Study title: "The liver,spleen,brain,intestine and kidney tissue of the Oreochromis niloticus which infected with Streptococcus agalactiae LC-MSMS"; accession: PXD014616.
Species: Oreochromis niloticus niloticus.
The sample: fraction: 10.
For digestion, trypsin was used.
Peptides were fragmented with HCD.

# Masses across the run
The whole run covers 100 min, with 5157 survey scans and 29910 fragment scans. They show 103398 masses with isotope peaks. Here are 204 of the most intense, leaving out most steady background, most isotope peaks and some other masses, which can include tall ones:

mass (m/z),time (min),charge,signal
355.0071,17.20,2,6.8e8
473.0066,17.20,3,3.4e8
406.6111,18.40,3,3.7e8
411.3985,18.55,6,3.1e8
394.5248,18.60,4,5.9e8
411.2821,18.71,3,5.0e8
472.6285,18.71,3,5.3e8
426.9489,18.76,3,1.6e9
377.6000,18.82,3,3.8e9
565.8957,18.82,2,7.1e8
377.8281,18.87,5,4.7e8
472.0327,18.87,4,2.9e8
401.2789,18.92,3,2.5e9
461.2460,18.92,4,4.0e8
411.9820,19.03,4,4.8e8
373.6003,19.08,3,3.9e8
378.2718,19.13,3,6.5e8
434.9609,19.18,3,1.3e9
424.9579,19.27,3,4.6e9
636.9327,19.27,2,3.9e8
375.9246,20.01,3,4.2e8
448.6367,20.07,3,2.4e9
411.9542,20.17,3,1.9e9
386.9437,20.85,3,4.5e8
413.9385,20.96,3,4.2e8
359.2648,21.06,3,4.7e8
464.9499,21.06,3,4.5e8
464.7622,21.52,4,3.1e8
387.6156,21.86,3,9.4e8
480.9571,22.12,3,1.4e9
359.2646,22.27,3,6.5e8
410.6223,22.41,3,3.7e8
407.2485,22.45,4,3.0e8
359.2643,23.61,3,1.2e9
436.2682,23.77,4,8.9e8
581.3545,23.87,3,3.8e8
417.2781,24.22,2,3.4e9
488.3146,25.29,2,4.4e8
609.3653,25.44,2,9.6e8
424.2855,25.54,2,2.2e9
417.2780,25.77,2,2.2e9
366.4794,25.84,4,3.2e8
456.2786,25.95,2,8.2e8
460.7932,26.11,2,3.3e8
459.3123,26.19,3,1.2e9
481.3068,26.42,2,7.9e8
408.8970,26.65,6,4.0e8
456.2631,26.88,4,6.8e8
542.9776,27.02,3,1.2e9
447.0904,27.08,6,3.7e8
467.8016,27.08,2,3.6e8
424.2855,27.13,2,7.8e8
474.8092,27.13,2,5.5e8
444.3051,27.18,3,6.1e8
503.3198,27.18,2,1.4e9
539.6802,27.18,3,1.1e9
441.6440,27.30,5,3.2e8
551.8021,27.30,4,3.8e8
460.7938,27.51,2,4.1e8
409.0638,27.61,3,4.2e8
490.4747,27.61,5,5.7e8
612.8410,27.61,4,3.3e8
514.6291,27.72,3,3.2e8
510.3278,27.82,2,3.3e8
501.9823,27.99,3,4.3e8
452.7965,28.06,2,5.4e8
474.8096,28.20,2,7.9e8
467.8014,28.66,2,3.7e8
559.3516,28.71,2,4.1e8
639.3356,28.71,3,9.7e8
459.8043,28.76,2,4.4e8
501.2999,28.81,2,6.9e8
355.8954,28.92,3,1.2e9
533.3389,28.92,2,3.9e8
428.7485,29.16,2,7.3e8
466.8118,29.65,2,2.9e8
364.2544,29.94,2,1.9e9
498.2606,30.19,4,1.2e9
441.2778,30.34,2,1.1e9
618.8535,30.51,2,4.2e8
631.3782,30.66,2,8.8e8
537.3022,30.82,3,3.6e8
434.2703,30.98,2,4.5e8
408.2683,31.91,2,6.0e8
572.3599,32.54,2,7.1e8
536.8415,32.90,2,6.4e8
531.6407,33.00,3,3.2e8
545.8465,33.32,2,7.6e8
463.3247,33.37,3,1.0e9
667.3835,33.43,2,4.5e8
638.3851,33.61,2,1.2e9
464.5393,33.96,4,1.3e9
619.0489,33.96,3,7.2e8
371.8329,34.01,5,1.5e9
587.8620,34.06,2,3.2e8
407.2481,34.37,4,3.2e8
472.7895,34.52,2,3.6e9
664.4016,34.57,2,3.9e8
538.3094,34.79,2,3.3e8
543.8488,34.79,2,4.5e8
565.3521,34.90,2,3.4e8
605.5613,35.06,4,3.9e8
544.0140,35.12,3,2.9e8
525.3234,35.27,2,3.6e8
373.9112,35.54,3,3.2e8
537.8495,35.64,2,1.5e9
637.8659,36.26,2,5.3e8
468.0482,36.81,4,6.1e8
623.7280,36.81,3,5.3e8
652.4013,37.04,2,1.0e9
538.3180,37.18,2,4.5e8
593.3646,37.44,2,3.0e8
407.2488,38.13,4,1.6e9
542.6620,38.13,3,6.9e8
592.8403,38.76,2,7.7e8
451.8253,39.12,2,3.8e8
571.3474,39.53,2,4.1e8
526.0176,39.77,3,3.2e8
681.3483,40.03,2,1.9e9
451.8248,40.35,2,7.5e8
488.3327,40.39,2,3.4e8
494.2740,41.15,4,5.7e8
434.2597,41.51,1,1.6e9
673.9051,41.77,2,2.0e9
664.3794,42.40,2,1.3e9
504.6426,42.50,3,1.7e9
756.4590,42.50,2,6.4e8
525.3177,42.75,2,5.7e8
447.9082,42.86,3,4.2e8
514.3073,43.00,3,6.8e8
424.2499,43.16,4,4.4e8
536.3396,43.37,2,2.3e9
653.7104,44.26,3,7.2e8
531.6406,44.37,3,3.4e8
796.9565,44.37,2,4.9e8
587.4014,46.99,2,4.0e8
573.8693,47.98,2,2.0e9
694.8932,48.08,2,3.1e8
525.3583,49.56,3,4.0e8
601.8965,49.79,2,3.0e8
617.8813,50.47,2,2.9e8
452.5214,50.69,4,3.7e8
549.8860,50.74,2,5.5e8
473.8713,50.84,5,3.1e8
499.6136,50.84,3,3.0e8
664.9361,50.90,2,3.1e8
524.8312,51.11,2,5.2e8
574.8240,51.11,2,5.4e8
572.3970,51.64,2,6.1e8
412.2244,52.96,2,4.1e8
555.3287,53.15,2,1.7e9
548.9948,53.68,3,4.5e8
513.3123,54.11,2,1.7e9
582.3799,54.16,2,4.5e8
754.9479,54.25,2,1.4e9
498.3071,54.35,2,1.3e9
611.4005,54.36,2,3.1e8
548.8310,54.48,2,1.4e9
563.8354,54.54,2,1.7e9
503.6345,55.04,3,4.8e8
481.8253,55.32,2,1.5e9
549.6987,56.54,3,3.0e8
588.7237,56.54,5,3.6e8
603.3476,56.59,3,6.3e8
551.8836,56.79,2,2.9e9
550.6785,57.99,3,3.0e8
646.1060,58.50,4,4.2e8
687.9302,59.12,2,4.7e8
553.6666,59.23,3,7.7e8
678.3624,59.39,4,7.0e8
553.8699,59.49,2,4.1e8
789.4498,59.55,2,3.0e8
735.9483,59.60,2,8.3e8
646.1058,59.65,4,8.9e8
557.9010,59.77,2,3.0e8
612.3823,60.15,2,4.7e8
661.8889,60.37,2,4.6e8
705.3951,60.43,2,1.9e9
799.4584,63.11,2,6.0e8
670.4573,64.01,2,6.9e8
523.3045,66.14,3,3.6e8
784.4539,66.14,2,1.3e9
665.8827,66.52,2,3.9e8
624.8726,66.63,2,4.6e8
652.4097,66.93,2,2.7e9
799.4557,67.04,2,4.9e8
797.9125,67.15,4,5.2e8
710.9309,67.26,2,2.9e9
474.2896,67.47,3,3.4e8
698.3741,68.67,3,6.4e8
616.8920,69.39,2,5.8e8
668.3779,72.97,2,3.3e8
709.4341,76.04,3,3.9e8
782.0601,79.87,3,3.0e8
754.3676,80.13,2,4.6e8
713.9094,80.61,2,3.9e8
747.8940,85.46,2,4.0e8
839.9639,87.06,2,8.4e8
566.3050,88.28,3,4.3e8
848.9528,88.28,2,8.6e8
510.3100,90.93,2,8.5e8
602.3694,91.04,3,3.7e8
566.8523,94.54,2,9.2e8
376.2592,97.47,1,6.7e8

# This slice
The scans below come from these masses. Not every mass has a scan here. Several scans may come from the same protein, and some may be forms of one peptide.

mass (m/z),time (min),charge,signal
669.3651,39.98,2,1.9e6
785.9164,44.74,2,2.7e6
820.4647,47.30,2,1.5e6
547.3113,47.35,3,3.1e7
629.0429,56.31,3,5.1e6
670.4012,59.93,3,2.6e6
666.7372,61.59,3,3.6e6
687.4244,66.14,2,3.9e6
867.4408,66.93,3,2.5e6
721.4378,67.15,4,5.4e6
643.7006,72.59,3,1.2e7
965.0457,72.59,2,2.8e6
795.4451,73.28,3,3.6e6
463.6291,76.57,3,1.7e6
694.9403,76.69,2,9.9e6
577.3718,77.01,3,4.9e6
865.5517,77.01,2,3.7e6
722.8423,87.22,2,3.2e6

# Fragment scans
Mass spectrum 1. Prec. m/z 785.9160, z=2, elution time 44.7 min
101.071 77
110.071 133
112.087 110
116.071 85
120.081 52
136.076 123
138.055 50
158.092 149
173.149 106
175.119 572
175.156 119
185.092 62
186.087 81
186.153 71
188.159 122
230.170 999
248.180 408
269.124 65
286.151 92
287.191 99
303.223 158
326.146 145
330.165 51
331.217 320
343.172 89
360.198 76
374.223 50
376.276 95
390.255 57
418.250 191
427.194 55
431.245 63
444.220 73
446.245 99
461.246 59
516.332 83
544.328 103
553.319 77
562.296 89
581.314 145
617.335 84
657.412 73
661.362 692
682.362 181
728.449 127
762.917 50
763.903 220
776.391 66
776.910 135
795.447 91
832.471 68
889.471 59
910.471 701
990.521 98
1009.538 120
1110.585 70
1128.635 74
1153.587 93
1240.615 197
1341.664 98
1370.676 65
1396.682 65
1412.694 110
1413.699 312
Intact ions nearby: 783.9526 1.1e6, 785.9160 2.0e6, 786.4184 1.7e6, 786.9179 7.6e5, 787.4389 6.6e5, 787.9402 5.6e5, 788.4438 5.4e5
Marked peaks:
175.119: y1
360.198: y3
461.246: y4
562.296: y5
661.362: y6
776.391: y7
889.471: y8
990.521: y9
1153.587: y10
1240.615: y11
331.217: b1
418.250: b2
581.314: b3
682.362: b4
795.447: b5
910.471: b6
1009.538: b7
1110.585: b8
158.092: y1-NH3
286.151: y2-NH3
343.172: y3-NH3
444.220: y4-NH3
303.223: a1
390.255: a2
553.319: a3
776.910: precursor-H2O++
186.087: int GQ
330.165: int TLD
101.071: Q immonium
112.087: R-NH3 immonium
136.076: Y immonium
230.170: tag ion
Top candidate: (+229.16)-TSYTLDVTTGQR (almost certain)

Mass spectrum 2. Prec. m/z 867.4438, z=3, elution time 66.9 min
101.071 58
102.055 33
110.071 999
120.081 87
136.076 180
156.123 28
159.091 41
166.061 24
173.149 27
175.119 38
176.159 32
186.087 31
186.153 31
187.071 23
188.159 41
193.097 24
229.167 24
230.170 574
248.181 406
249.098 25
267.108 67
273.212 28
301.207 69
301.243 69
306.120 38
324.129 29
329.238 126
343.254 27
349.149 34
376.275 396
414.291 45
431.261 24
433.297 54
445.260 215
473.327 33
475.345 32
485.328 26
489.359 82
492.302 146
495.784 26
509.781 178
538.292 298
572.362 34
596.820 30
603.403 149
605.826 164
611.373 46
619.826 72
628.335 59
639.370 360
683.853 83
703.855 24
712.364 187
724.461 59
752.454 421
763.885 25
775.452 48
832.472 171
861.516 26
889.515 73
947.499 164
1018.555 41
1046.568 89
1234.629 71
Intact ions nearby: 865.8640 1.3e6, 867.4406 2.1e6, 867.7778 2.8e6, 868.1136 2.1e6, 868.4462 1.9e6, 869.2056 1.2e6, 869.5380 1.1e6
Marked peaks:
376.275: y1
489.359: y2
603.403: y3
775.452: y5
832.472: y6
947.499: y7
1046.568: y8
1234.629: y10
329.238: b1
492.302: b2
639.370: b3
752.454: b4
889.515: b5
445.260: b5++
1018.555: b6
509.781: b6++
538.292: b7++
619.826: b8++
683.853: b9++
712.364: b10++
703.855: b10-NH3++
301.243: a1
611.373: a3
724.461: a4
861.516: a5
186.087: int QG
187.071: int EG
249.098: int HE-H2O
267.108: int HE
306.120: int HEG-H2O
324.129: int HEG
349.149: int GYQ
101.071: Q immonium
102.055: E immonium
110.071: H immonium
120.081: F immonium
136.076: Y immonium
230.170: tag ion
Top candidate: (+229.16)-VYFIHEGYQGMVDGGDNIK(+229.16) (almost certain)

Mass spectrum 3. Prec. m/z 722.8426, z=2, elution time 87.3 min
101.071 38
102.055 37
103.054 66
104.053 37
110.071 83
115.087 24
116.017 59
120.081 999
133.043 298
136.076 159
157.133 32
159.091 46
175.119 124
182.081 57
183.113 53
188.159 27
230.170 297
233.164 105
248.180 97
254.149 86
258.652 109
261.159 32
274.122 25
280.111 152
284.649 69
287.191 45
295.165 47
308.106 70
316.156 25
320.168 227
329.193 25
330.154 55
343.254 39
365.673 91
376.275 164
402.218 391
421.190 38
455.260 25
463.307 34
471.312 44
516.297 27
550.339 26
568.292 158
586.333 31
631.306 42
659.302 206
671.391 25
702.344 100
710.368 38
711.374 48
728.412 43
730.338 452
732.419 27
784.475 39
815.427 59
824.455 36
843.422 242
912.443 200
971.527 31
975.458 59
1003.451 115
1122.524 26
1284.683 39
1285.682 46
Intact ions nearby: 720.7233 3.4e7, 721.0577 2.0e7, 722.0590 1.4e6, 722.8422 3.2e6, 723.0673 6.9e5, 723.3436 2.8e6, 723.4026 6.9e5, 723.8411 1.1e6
Marked peaks:
182.081: y1
295.165: y2
287.191: b1
402.218: b2
659.302: b4
730.338: b5
843.422: b6
1003.451: b7
631.306: a4
702.344: a5
815.427: a6
975.458: a7
233.164: int FL-CO
261.159: int FL
274.122: int LC(+57.02)
280.111: int C(+57.02)F-CO
308.106: int C(+57.02)F
421.190: int LC(+57.02)F
120.081: F immonium
133.043: C(cam) immonium
136.076: Y immonium
230.170: tag ion
Top candidate: (+229.16)-GDPC(+57.02)ALC(+57.02)FLY (almost certain)

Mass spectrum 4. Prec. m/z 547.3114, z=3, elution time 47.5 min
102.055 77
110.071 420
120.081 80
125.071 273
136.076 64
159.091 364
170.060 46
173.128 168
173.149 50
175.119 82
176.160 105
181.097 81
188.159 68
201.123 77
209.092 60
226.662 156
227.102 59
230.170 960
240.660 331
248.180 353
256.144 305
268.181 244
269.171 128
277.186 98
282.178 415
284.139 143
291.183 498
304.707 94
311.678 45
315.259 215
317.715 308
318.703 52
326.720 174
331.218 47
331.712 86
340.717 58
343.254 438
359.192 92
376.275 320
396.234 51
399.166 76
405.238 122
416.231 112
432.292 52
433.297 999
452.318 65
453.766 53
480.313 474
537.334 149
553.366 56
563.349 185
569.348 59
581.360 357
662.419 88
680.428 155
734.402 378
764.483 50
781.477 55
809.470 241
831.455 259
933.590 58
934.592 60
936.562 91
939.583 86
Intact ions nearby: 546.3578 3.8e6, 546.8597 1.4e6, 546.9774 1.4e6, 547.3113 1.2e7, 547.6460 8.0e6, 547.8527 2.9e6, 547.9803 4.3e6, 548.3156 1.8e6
Marked peaks:
376.275: y1
433.297: y2
734.402: y4
831.455: y5
416.231: y5++
343.254: b1
480.313: b2
240.660: b2++
581.360: b3
291.183: b3++
680.428: b4
340.717: b4++
809.470: b5
405.238: b5++
453.766: b6++
359.192: y4-NH3++
563.349: b3-H2O
282.178: b3-H2O++
662.419: b4-H2O
331.712: b4-H2O++
396.234: b5-H2O++
315.259: a1
452.318: a2
553.366: a3
781.477: a5
173.128: int TV-CO
201.123: int TV
209.092: int EP-H2O
227.102: int EP
256.144: int PW-CO
284.139: int PW
399.166: int PWD
102.055: E immonium
110.071: H immonium
159.091: W immonium
230.170: tag ion
Top candidate: (+229.16)-IHTVEPWDGK(+229.16) (almost certain)

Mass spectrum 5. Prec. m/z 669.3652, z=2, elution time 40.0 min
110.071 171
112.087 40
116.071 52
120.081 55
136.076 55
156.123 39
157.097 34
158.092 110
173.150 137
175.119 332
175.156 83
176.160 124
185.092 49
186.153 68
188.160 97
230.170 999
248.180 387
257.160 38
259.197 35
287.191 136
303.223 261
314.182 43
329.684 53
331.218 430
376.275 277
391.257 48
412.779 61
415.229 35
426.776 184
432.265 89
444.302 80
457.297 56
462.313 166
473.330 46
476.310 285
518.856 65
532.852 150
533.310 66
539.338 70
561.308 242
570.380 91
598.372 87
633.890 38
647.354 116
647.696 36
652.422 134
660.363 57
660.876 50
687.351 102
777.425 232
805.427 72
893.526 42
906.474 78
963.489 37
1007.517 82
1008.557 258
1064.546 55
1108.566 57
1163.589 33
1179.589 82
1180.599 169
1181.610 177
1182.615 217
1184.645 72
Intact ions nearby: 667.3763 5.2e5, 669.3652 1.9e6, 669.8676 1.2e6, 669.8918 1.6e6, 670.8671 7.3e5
Marked peaks:
175.119: y1
533.310: y5
777.425: y7
331.218: b1
432.265: b2
561.308: b3
805.427: b5
906.474: b6
1007.517: b7
1064.546: b8
158.092: y1-NH3
257.160: y2-NH3
314.182: y3-NH3
415.229: y4-NH3
303.223: a1
660.363: precursor-H2O++
112.087: R-NH3 immonium
120.081: F immonium
230.170: tag ion
Top candidate: (+229.16)-TTEPFTTGVR (almost certain)

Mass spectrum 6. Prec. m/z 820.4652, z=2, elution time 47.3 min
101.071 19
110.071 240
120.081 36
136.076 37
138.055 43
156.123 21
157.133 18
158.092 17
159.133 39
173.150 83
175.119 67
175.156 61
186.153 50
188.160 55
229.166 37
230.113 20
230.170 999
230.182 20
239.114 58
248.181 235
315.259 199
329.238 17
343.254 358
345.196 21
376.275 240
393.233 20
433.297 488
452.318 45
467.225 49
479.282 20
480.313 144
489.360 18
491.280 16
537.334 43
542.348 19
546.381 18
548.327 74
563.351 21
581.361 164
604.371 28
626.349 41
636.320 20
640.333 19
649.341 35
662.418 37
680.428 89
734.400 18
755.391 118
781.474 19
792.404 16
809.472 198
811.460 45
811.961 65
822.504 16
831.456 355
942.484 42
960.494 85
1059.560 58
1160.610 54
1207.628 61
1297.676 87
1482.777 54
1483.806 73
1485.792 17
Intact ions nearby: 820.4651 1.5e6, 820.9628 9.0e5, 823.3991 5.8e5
The same neutral mass as scan 4, at another charge and at about the same time. Recurring here: scan 4's b2, b3, b4, b5, y1, y2, y4 and y5.
Marked peaks:
376.275: y1
433.297: y2
548.327: y3
734.400: y4
831.456: y5
960.494: y6
1059.560: y7
1160.610: y8
1297.676: y9
649.341: y9++
343.254: b1
480.313: b2
581.361: b3
680.428: b4
809.472: b5
1207.628: b8
942.484: y6-H2O
640.333: y9-H2O++
563.351: b3-H2O
662.418: b4-H2O
315.259: a1
452.318: a2
781.474: a5
811.460: precursor-H2O++
239.114: int HT
467.225: int HTVE
110.071: H immonium
230.170: tag ion
811.961: precursor-H2O++ M+1
Top candidate: (+229.16)-IHTVEPWDGK(+229.16) (almost certain)

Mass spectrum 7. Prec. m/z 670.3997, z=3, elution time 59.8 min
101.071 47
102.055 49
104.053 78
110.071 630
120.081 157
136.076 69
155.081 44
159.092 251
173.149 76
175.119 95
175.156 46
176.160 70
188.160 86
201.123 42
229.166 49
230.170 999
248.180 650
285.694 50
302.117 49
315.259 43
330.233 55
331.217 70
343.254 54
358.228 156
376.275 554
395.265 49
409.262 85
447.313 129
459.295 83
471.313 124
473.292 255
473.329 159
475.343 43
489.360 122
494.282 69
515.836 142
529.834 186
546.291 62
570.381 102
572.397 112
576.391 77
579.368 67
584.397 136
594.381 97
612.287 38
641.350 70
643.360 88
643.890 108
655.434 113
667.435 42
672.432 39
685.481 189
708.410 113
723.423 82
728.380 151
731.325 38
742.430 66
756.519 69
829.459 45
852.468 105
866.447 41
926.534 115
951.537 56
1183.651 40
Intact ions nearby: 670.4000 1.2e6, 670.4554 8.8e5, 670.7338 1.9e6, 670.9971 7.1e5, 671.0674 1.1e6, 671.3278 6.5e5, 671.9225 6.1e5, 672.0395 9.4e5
Marked peaks:
376.275: y1
447.313: y2
594.381: y3
723.423: y4
852.468: y5
951.537: y6
331.217: b1
409.262: b3++
473.292: b4++
529.834: b5++
579.368: b6++
643.890: b7++
708.410: b8++
101.071: Q immonium
102.055: E immonium
120.081: F immonium
230.170: tag ion
Top candidate: (+229.16)-TK(+229.16)EQIVEEFAK(+229.16) (almost certain)

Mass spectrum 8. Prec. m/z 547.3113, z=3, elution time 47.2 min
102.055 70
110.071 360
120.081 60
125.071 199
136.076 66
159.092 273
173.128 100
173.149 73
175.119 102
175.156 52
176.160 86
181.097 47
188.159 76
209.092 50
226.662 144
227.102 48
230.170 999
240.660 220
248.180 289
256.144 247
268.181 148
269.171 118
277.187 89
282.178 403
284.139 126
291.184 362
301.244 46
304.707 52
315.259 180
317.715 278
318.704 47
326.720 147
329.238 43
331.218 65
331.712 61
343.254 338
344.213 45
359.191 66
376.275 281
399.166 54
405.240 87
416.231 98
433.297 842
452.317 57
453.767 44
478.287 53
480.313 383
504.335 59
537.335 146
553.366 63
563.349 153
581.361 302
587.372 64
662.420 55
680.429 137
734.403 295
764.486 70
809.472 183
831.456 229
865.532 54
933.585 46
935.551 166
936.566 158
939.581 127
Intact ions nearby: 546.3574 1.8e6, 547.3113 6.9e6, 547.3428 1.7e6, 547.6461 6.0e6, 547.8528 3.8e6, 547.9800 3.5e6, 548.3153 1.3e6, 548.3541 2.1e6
The same precursor as scan 4 and at about the same time. Recurring here: that scan's b5, b5++, b6++, y1, y2, y4, y5 and y5++.
Marked peaks:
376.275: y1
433.297: y2
734.403: y4
831.456: y5
416.231: y5++
343.254: b1
480.313: b2
240.660: b2++
581.361: b3
291.184: b3++
680.429: b4
809.472: b5
405.240: b5++
453.767: b6++
359.191: y4-NH3++
563.349: b3-H2O
282.178: b3-H2O++
662.420: b4-H2O
331.712: b4-H2O++
315.259: a1
452.317: a2
553.366: a3
209.092: int EP-H2O
227.102: int EP
256.144: int PW-CO
284.139: int PW
399.166: int PWD
102.055: E immonium
110.071: H immonium
159.092: W immonium
230.170: tag ion
Top candidate: (+229.16)-IHTVEPWDGK(+229.16) (almost certain)

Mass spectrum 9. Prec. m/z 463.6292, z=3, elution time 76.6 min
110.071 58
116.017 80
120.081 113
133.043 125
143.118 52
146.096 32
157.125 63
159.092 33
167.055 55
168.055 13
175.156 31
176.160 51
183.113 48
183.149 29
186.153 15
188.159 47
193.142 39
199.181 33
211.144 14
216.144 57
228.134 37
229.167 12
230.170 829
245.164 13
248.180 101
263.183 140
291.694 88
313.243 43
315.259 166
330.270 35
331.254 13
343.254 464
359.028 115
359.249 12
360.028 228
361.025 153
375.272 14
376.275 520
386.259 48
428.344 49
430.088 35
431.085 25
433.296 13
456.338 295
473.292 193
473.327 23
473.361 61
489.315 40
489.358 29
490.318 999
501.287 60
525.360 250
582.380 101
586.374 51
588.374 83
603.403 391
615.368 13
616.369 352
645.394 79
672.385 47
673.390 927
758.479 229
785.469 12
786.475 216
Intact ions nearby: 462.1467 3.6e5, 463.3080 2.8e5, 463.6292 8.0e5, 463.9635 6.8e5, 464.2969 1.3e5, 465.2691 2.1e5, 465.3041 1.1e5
Marked peaks:
376.275: y1
490.318: y2
603.403: y3
343.254: b1
456.338: b2
616.369: b3
673.390: b4
786.475: b5
359.249: y1-NH3
473.292: y2-NH3
586.374: y3-NH3
315.259: a1
428.344: a2
588.374: a3
645.394: a4
758.479: a5
228.134: int LN
133.043: C(cam) immonium
230.170: tag ion
Top candidate: (+229.16)-LLC(+57.02)GLLNK(+229.16) (almost certain)

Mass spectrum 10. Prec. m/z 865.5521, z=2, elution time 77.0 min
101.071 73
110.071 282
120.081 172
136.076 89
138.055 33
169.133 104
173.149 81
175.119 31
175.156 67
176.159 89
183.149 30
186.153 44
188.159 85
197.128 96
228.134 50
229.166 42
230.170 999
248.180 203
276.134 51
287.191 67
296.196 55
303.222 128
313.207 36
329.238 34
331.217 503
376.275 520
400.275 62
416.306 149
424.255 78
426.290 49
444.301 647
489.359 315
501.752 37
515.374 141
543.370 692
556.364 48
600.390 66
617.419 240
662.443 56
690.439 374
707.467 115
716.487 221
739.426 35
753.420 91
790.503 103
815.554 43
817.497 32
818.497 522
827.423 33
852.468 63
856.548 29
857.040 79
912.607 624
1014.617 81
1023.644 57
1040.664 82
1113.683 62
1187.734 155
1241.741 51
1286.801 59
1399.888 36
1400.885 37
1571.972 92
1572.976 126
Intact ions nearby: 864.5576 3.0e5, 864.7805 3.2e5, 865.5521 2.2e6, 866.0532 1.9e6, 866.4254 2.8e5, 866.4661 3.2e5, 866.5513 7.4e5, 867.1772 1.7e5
Marked peaks:
376.275: y1
489.359: y2
617.419: y3
716.487: y4
815.554: y5
912.607: y6
1040.664: y7
1187.734: y8
1286.801: y9
1399.888: y10
331.217: b1
444.301: b2
543.370: b3
690.439: b4
818.497: b5
1014.617: b7
1113.683: b8
1241.741: b9
600.390: y3-NH3
1023.644: y7-NH3
426.290: b2-H2O
303.222: a1
416.306: a2
515.374: a3
662.443: a4
790.503: a5
856.548: precursor-H2O++
857.040: precursor-NH3++
169.133: int PV-CO
197.128: int PV
228.134: int VQ
276.134: int FQ
296.196: int PVV
424.255: int QPVV
101.071: Q immonium
120.081: F immonium
230.170: tag ion
1400.885: y10 M+1
Top candidate: (+229.16)-TLVFQPVVQLK(+229.16) (almost certain)

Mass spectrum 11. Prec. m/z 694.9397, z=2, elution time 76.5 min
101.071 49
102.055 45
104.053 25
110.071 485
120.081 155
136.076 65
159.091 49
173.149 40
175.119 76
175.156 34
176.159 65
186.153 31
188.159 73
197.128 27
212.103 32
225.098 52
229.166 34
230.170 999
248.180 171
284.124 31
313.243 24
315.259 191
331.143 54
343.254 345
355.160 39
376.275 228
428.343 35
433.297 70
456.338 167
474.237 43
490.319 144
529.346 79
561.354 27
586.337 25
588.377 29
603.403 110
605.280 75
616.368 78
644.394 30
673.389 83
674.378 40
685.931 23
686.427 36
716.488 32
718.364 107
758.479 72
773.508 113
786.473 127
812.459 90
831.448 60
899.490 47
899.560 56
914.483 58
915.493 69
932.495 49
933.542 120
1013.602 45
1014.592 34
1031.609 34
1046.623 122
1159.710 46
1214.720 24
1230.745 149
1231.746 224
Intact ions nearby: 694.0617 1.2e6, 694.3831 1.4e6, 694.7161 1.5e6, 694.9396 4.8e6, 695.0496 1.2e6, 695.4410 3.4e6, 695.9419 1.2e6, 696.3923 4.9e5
Same neutral mass as scan 9, in a different charge state and at about the same time. Recurring here: that scan's b1, b2, b3, b4, b5, y1, y2 and y3.
Marked peaks:
376.275: y1
490.319: y2
603.403: y3
716.488: y4
773.508: y5
933.542: y6
1046.623: y7
343.254: b1
456.338: b2
616.368: b3
673.389: b4
786.473: b5
899.560: b6
1013.602: b7
315.259: a1
428.343: a2
588.377: a3
758.479: a5
685.931: precursor-H2O++
686.427: precursor-NH3++
331.143: int LC(+57.02)G
230.170: tag ion
Top candidate: (+229.16)-LLC(+57.02)GLLNK(+229.16) (almost certain)

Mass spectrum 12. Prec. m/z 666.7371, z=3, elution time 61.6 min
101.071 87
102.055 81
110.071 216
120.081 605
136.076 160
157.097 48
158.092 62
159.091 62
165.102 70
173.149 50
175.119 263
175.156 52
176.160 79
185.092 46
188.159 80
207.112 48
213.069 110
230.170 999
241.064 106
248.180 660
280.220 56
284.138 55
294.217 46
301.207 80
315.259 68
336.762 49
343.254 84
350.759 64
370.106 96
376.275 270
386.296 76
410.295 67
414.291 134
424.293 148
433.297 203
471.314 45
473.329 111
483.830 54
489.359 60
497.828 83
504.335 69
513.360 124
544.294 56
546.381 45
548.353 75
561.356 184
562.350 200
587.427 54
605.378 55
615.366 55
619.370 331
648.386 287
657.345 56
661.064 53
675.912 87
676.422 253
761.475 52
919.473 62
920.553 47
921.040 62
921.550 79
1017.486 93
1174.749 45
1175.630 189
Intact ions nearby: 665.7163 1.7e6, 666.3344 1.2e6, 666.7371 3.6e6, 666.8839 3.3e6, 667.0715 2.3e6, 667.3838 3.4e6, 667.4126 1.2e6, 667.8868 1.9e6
Marked peaks:
376.275: y1
433.297: y2
504.335: y3
561.356: y4
648.386: y5
761.475: y6
587.427: b1
294.217: b1++
350.759: b2++
424.293: b3++
497.828: b4++
562.350: b5++
619.370: b6++
675.912: b7++
661.064: precursor-NH3+++
102.055: E immonium
120.081: F immonium
230.170: tag ion
Top candidate: (+229.16)-K(+229.16)IFFENLSGAGK(+229.16) (almost certain)

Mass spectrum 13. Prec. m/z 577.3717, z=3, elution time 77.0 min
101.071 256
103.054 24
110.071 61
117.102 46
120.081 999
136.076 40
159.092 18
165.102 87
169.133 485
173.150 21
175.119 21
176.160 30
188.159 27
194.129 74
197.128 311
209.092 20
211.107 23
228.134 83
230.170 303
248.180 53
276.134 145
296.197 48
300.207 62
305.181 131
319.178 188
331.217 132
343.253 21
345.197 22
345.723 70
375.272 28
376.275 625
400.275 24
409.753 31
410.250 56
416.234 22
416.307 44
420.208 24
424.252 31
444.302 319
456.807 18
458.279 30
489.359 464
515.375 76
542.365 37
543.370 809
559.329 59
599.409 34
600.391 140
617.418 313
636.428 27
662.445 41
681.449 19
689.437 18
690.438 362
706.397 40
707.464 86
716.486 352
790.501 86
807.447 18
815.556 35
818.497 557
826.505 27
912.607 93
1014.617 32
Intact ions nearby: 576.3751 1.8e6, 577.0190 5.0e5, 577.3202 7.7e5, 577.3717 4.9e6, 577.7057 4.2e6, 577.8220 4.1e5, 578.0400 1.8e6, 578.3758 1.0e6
The same neutral mass as scan 10, at another charge and at about the same time. Shared peaks include scan 10's b5, b7, y1, y2, y3, y4, y5 and y6.
Marked peaks:
376.275: y1
489.359: y2
617.418: y3
716.486: y4
815.556: y5
912.607: y6
456.807: y6++
331.217: b1
444.302: b2
543.370: b3
690.438: b4
818.497: b5
1014.617: b7
599.409: y3-H2O
600.391: y3-NH3
416.307: a2
515.375: a3
662.445: a4
790.501: a5
169.133: int PV-CO
197.128: int PV
228.134: int VQ
276.134: int FQ
296.197: int PVV
424.252: int QPVV
101.071: Q immonium
120.081: F immonium
230.170: tag ion
Top candidate: (+229.16)-TLVFQPVVQLK(+229.16) (almost certain)

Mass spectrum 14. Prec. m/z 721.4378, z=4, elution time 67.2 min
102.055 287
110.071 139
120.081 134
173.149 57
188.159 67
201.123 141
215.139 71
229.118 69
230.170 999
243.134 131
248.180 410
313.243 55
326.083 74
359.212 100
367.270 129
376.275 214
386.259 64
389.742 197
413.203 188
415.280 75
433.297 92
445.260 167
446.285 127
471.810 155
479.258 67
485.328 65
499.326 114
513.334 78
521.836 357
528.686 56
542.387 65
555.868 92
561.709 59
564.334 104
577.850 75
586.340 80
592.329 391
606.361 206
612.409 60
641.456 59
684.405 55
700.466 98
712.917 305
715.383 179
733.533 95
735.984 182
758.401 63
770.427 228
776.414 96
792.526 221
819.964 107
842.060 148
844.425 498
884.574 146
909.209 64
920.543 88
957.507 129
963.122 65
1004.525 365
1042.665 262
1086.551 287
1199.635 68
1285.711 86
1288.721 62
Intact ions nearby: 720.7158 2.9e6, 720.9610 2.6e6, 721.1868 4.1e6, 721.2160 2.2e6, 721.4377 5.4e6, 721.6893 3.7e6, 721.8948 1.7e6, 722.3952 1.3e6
Marked peaks:
376.275: y1
733.533: y2
367.270: y2++
1042.665: y5
521.836: y5++
700.466: y6++
735.984: y7++
792.526: y8++
528.686: y8+++
842.060: y9++
561.709: y9+++
963.122: y11++
359.212: b1
586.340: b4
715.383: b5
844.425: b6
957.507: b7
1086.551: b8
1199.635: b9
920.543: b13++
542.387: int LAK(+229.16)
641.456: int VLAK(+229.16)
102.055: E immonium
230.170: tag ion
Top candidate: (+229.16)-ELGGEEIEIVLAK(+229.16)PPDK(+229.16)K(+229.16) as its M+1 isotope (almost certain)

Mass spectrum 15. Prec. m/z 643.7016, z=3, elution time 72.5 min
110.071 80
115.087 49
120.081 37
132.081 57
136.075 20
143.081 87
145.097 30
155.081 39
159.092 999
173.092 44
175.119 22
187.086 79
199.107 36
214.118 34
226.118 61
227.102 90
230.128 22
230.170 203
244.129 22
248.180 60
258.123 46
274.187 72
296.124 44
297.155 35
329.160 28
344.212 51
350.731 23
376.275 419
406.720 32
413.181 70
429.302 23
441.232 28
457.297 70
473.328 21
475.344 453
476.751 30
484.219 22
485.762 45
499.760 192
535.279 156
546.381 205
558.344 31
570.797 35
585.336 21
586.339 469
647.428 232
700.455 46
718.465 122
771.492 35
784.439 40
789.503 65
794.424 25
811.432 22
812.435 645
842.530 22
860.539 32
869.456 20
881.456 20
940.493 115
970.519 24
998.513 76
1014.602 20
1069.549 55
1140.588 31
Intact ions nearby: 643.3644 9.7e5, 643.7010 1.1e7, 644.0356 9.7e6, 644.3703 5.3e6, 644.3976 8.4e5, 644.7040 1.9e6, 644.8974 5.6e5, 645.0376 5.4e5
Marked peaks:
376.275: y1
475.344: y2
546.381: y3
647.428: y4
718.465: y5
789.503: y6
860.539: y7
344.212: b1
457.297: b2
586.339: b3
812.435: b5
998.513: b6
1069.549: b7
1140.588: b8
700.455: y5-H2O
350.731: y5-H2O++
771.492: y6-H2O
842.530: y7-H2O
784.439: y13-H2O++
794.424: b5-H2O
429.302: a2
558.344: a3
970.519: a6
115.087: int AA-CO
143.081: int AA
145.097: int AT-CO
155.081: int AT-H2O
173.092: int AT
199.107: int EP-CO
214.118: int AAA
226.118: int AAT-H2O
227.102: int EP
230.128: int WA-CO
244.129: int AAT
258.123: int WA
329.160: int WAA
413.181: int PEW
484.219: int PEWA
159.092: W immonium
230.170: tag ion
Top candidate: (+229.16)-NLEPEWAAAATAVK(+229.16) (almost certain)

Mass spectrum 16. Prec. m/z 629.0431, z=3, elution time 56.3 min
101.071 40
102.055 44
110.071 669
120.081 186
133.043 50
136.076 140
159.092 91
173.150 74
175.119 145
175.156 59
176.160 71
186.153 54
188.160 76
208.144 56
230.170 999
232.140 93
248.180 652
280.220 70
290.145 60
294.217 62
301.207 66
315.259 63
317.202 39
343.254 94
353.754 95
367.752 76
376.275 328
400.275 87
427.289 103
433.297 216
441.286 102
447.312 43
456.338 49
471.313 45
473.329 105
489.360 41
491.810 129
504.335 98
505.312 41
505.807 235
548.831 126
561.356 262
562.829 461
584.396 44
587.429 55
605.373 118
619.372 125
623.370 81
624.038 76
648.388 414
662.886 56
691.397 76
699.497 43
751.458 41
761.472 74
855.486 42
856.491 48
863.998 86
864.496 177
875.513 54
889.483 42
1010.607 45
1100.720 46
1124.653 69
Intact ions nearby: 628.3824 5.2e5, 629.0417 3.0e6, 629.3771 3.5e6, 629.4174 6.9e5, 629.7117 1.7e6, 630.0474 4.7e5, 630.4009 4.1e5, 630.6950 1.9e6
Marked peaks:
376.275: y1
433.297: y2
504.335: y3
561.356: y4
648.388: y5
761.472: y6
875.513: y7
587.429: b1
294.217: b1++
367.752: b2++
441.286: b3++
1010.607: b4
505.807: b4++
1124.653: b5
562.829: b5++
619.372: b6++
662.886: b7++
691.397: b8++
623.370: precursor-NH3+++
102.055: E immonium
120.081: F immonium
230.170: tag ion
Top candidate: (+229.16)-K(+229.16)FFENLSGAGK(+229.16) (almost certain)

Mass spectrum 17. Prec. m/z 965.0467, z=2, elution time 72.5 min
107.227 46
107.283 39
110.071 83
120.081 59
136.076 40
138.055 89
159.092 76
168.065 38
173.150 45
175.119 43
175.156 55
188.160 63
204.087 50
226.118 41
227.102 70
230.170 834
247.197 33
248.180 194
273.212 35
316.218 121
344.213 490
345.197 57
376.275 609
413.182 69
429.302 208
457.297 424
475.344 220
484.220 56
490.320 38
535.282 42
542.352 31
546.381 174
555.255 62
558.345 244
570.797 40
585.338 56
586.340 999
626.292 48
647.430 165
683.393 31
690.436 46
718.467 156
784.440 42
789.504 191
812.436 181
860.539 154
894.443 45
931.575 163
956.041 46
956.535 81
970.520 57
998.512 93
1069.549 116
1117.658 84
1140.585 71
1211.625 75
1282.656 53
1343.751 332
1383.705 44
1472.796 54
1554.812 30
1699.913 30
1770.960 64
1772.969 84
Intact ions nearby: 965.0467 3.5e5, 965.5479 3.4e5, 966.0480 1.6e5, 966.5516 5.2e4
Same neutral mass as scan 15, at another charge and at about the same time. Recurring here: scan 15's b8, y1, y2, y3, y4, y5, y6 and y7.
Marked peaks:
376.275: y1
475.344: y2
546.381: y3
647.430: y4
718.467: y5
789.504: y6
860.539: y7
931.575: y8
1117.658: y9
1343.751: y11
1472.796: y12
344.213: b1
457.297: b2
586.340: b3
683.393: b4
812.436: b5
998.512: b6
1069.549: b7
1140.585: b8
1211.625: b9
1282.656: b10
1383.705: b11
784.440: y13-H2O++
316.218: a1
429.302: a2
558.345: a3
970.520: a6
956.041: precursor-H2O++
956.535: precursor-NH3++
227.102: int EP
413.182: int PEW
484.220: int PEWA
555.255: int PEWAA
626.292: int PEWAAA
159.092: W immonium
230.170: tag ion
Top candidate: (+229.16)-NLEPEWAAAATAVK(+229.16) (almost certain)

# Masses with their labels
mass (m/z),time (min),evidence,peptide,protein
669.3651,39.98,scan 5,(+229.16)-TTEPFTTGVR,sec24c
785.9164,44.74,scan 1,(+229.16)-TSYTLDVTTGQR,SYNCRIP
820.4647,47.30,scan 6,(+229.16)-IHTVEPWDGK(+229.16),PDIA6
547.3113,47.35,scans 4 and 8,(+229.16)-IHTVEPWDGK(+229.16),PDIA6
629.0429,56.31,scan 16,(+229.16)-K(+229.16)FFENLSGAGK(+229.16),a variant or close relative of PFKP
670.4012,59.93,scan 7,(+229.16)-TK(+229.16)EQIVEEFAK(+229.16),a variant or close relative of SYNCRIP
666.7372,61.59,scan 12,(+229.16)-K(+229.16)IFFENLSGAGK(+229.16),PFKP
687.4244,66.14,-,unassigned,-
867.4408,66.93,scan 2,(+229.16)-VYFIHEGYQGMVDGGDNIK(+229.16),PFKP
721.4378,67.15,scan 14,(+229.16)-ELGGEEIEIVLAK(+229.16)PPDK(+229.16)K(+229.16) as its M+1 isotope,a variant or close relative of SYNCRIP
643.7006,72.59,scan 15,(+229.16)-NLEPEWAAAATAVK(+229.16),PDIA6
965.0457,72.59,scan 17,(+229.16)-NLEPEWAAAATAVK(+229.16),PDIA6
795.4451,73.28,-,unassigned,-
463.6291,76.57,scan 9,(+229.16)-LLC(+57.02)GLLNK(+229.16),MIF
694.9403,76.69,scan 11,(+229.16)-LLC(+57.02)GLLNK(+229.16),MIF
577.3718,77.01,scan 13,(+229.16)-TLVFQPVVQLK(+229.16),PFKP
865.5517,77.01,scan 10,(+229.16)-TLVFQPVVQLK(+229.16),PFKP
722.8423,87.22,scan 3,(+229.16)-GDPC(+57.02)ALC(+57.02)FLY,MIF

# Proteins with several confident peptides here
- Scans 1, 7 and 14: 3 peptides of Synaptotagmin binding, cytoplasmic RNA interacting protein (SYNCRIP, I3KR78) or of its close relatives.
- Scans 2, 10, 12, 13 and 16: 4 peptides of ATP-dependent 6-phosphofructokinase (PFKP, A0A669EAN3) or of its close relatives.
- Scans 3, 9 and 11: 2 peptides of Macrophage migration inhibitory factor (MIF, A0A669CK57). These scans cover residues 54-63 and 79-86 of its 115 residues.
- Scans 4, 6, 8, 15 and 17: 2 peptides of Protein disulfide-isomerase A6 (PDIA6, A0A669DLG5). These scans cover residues 219-232 and 430-439 of its 463 residues.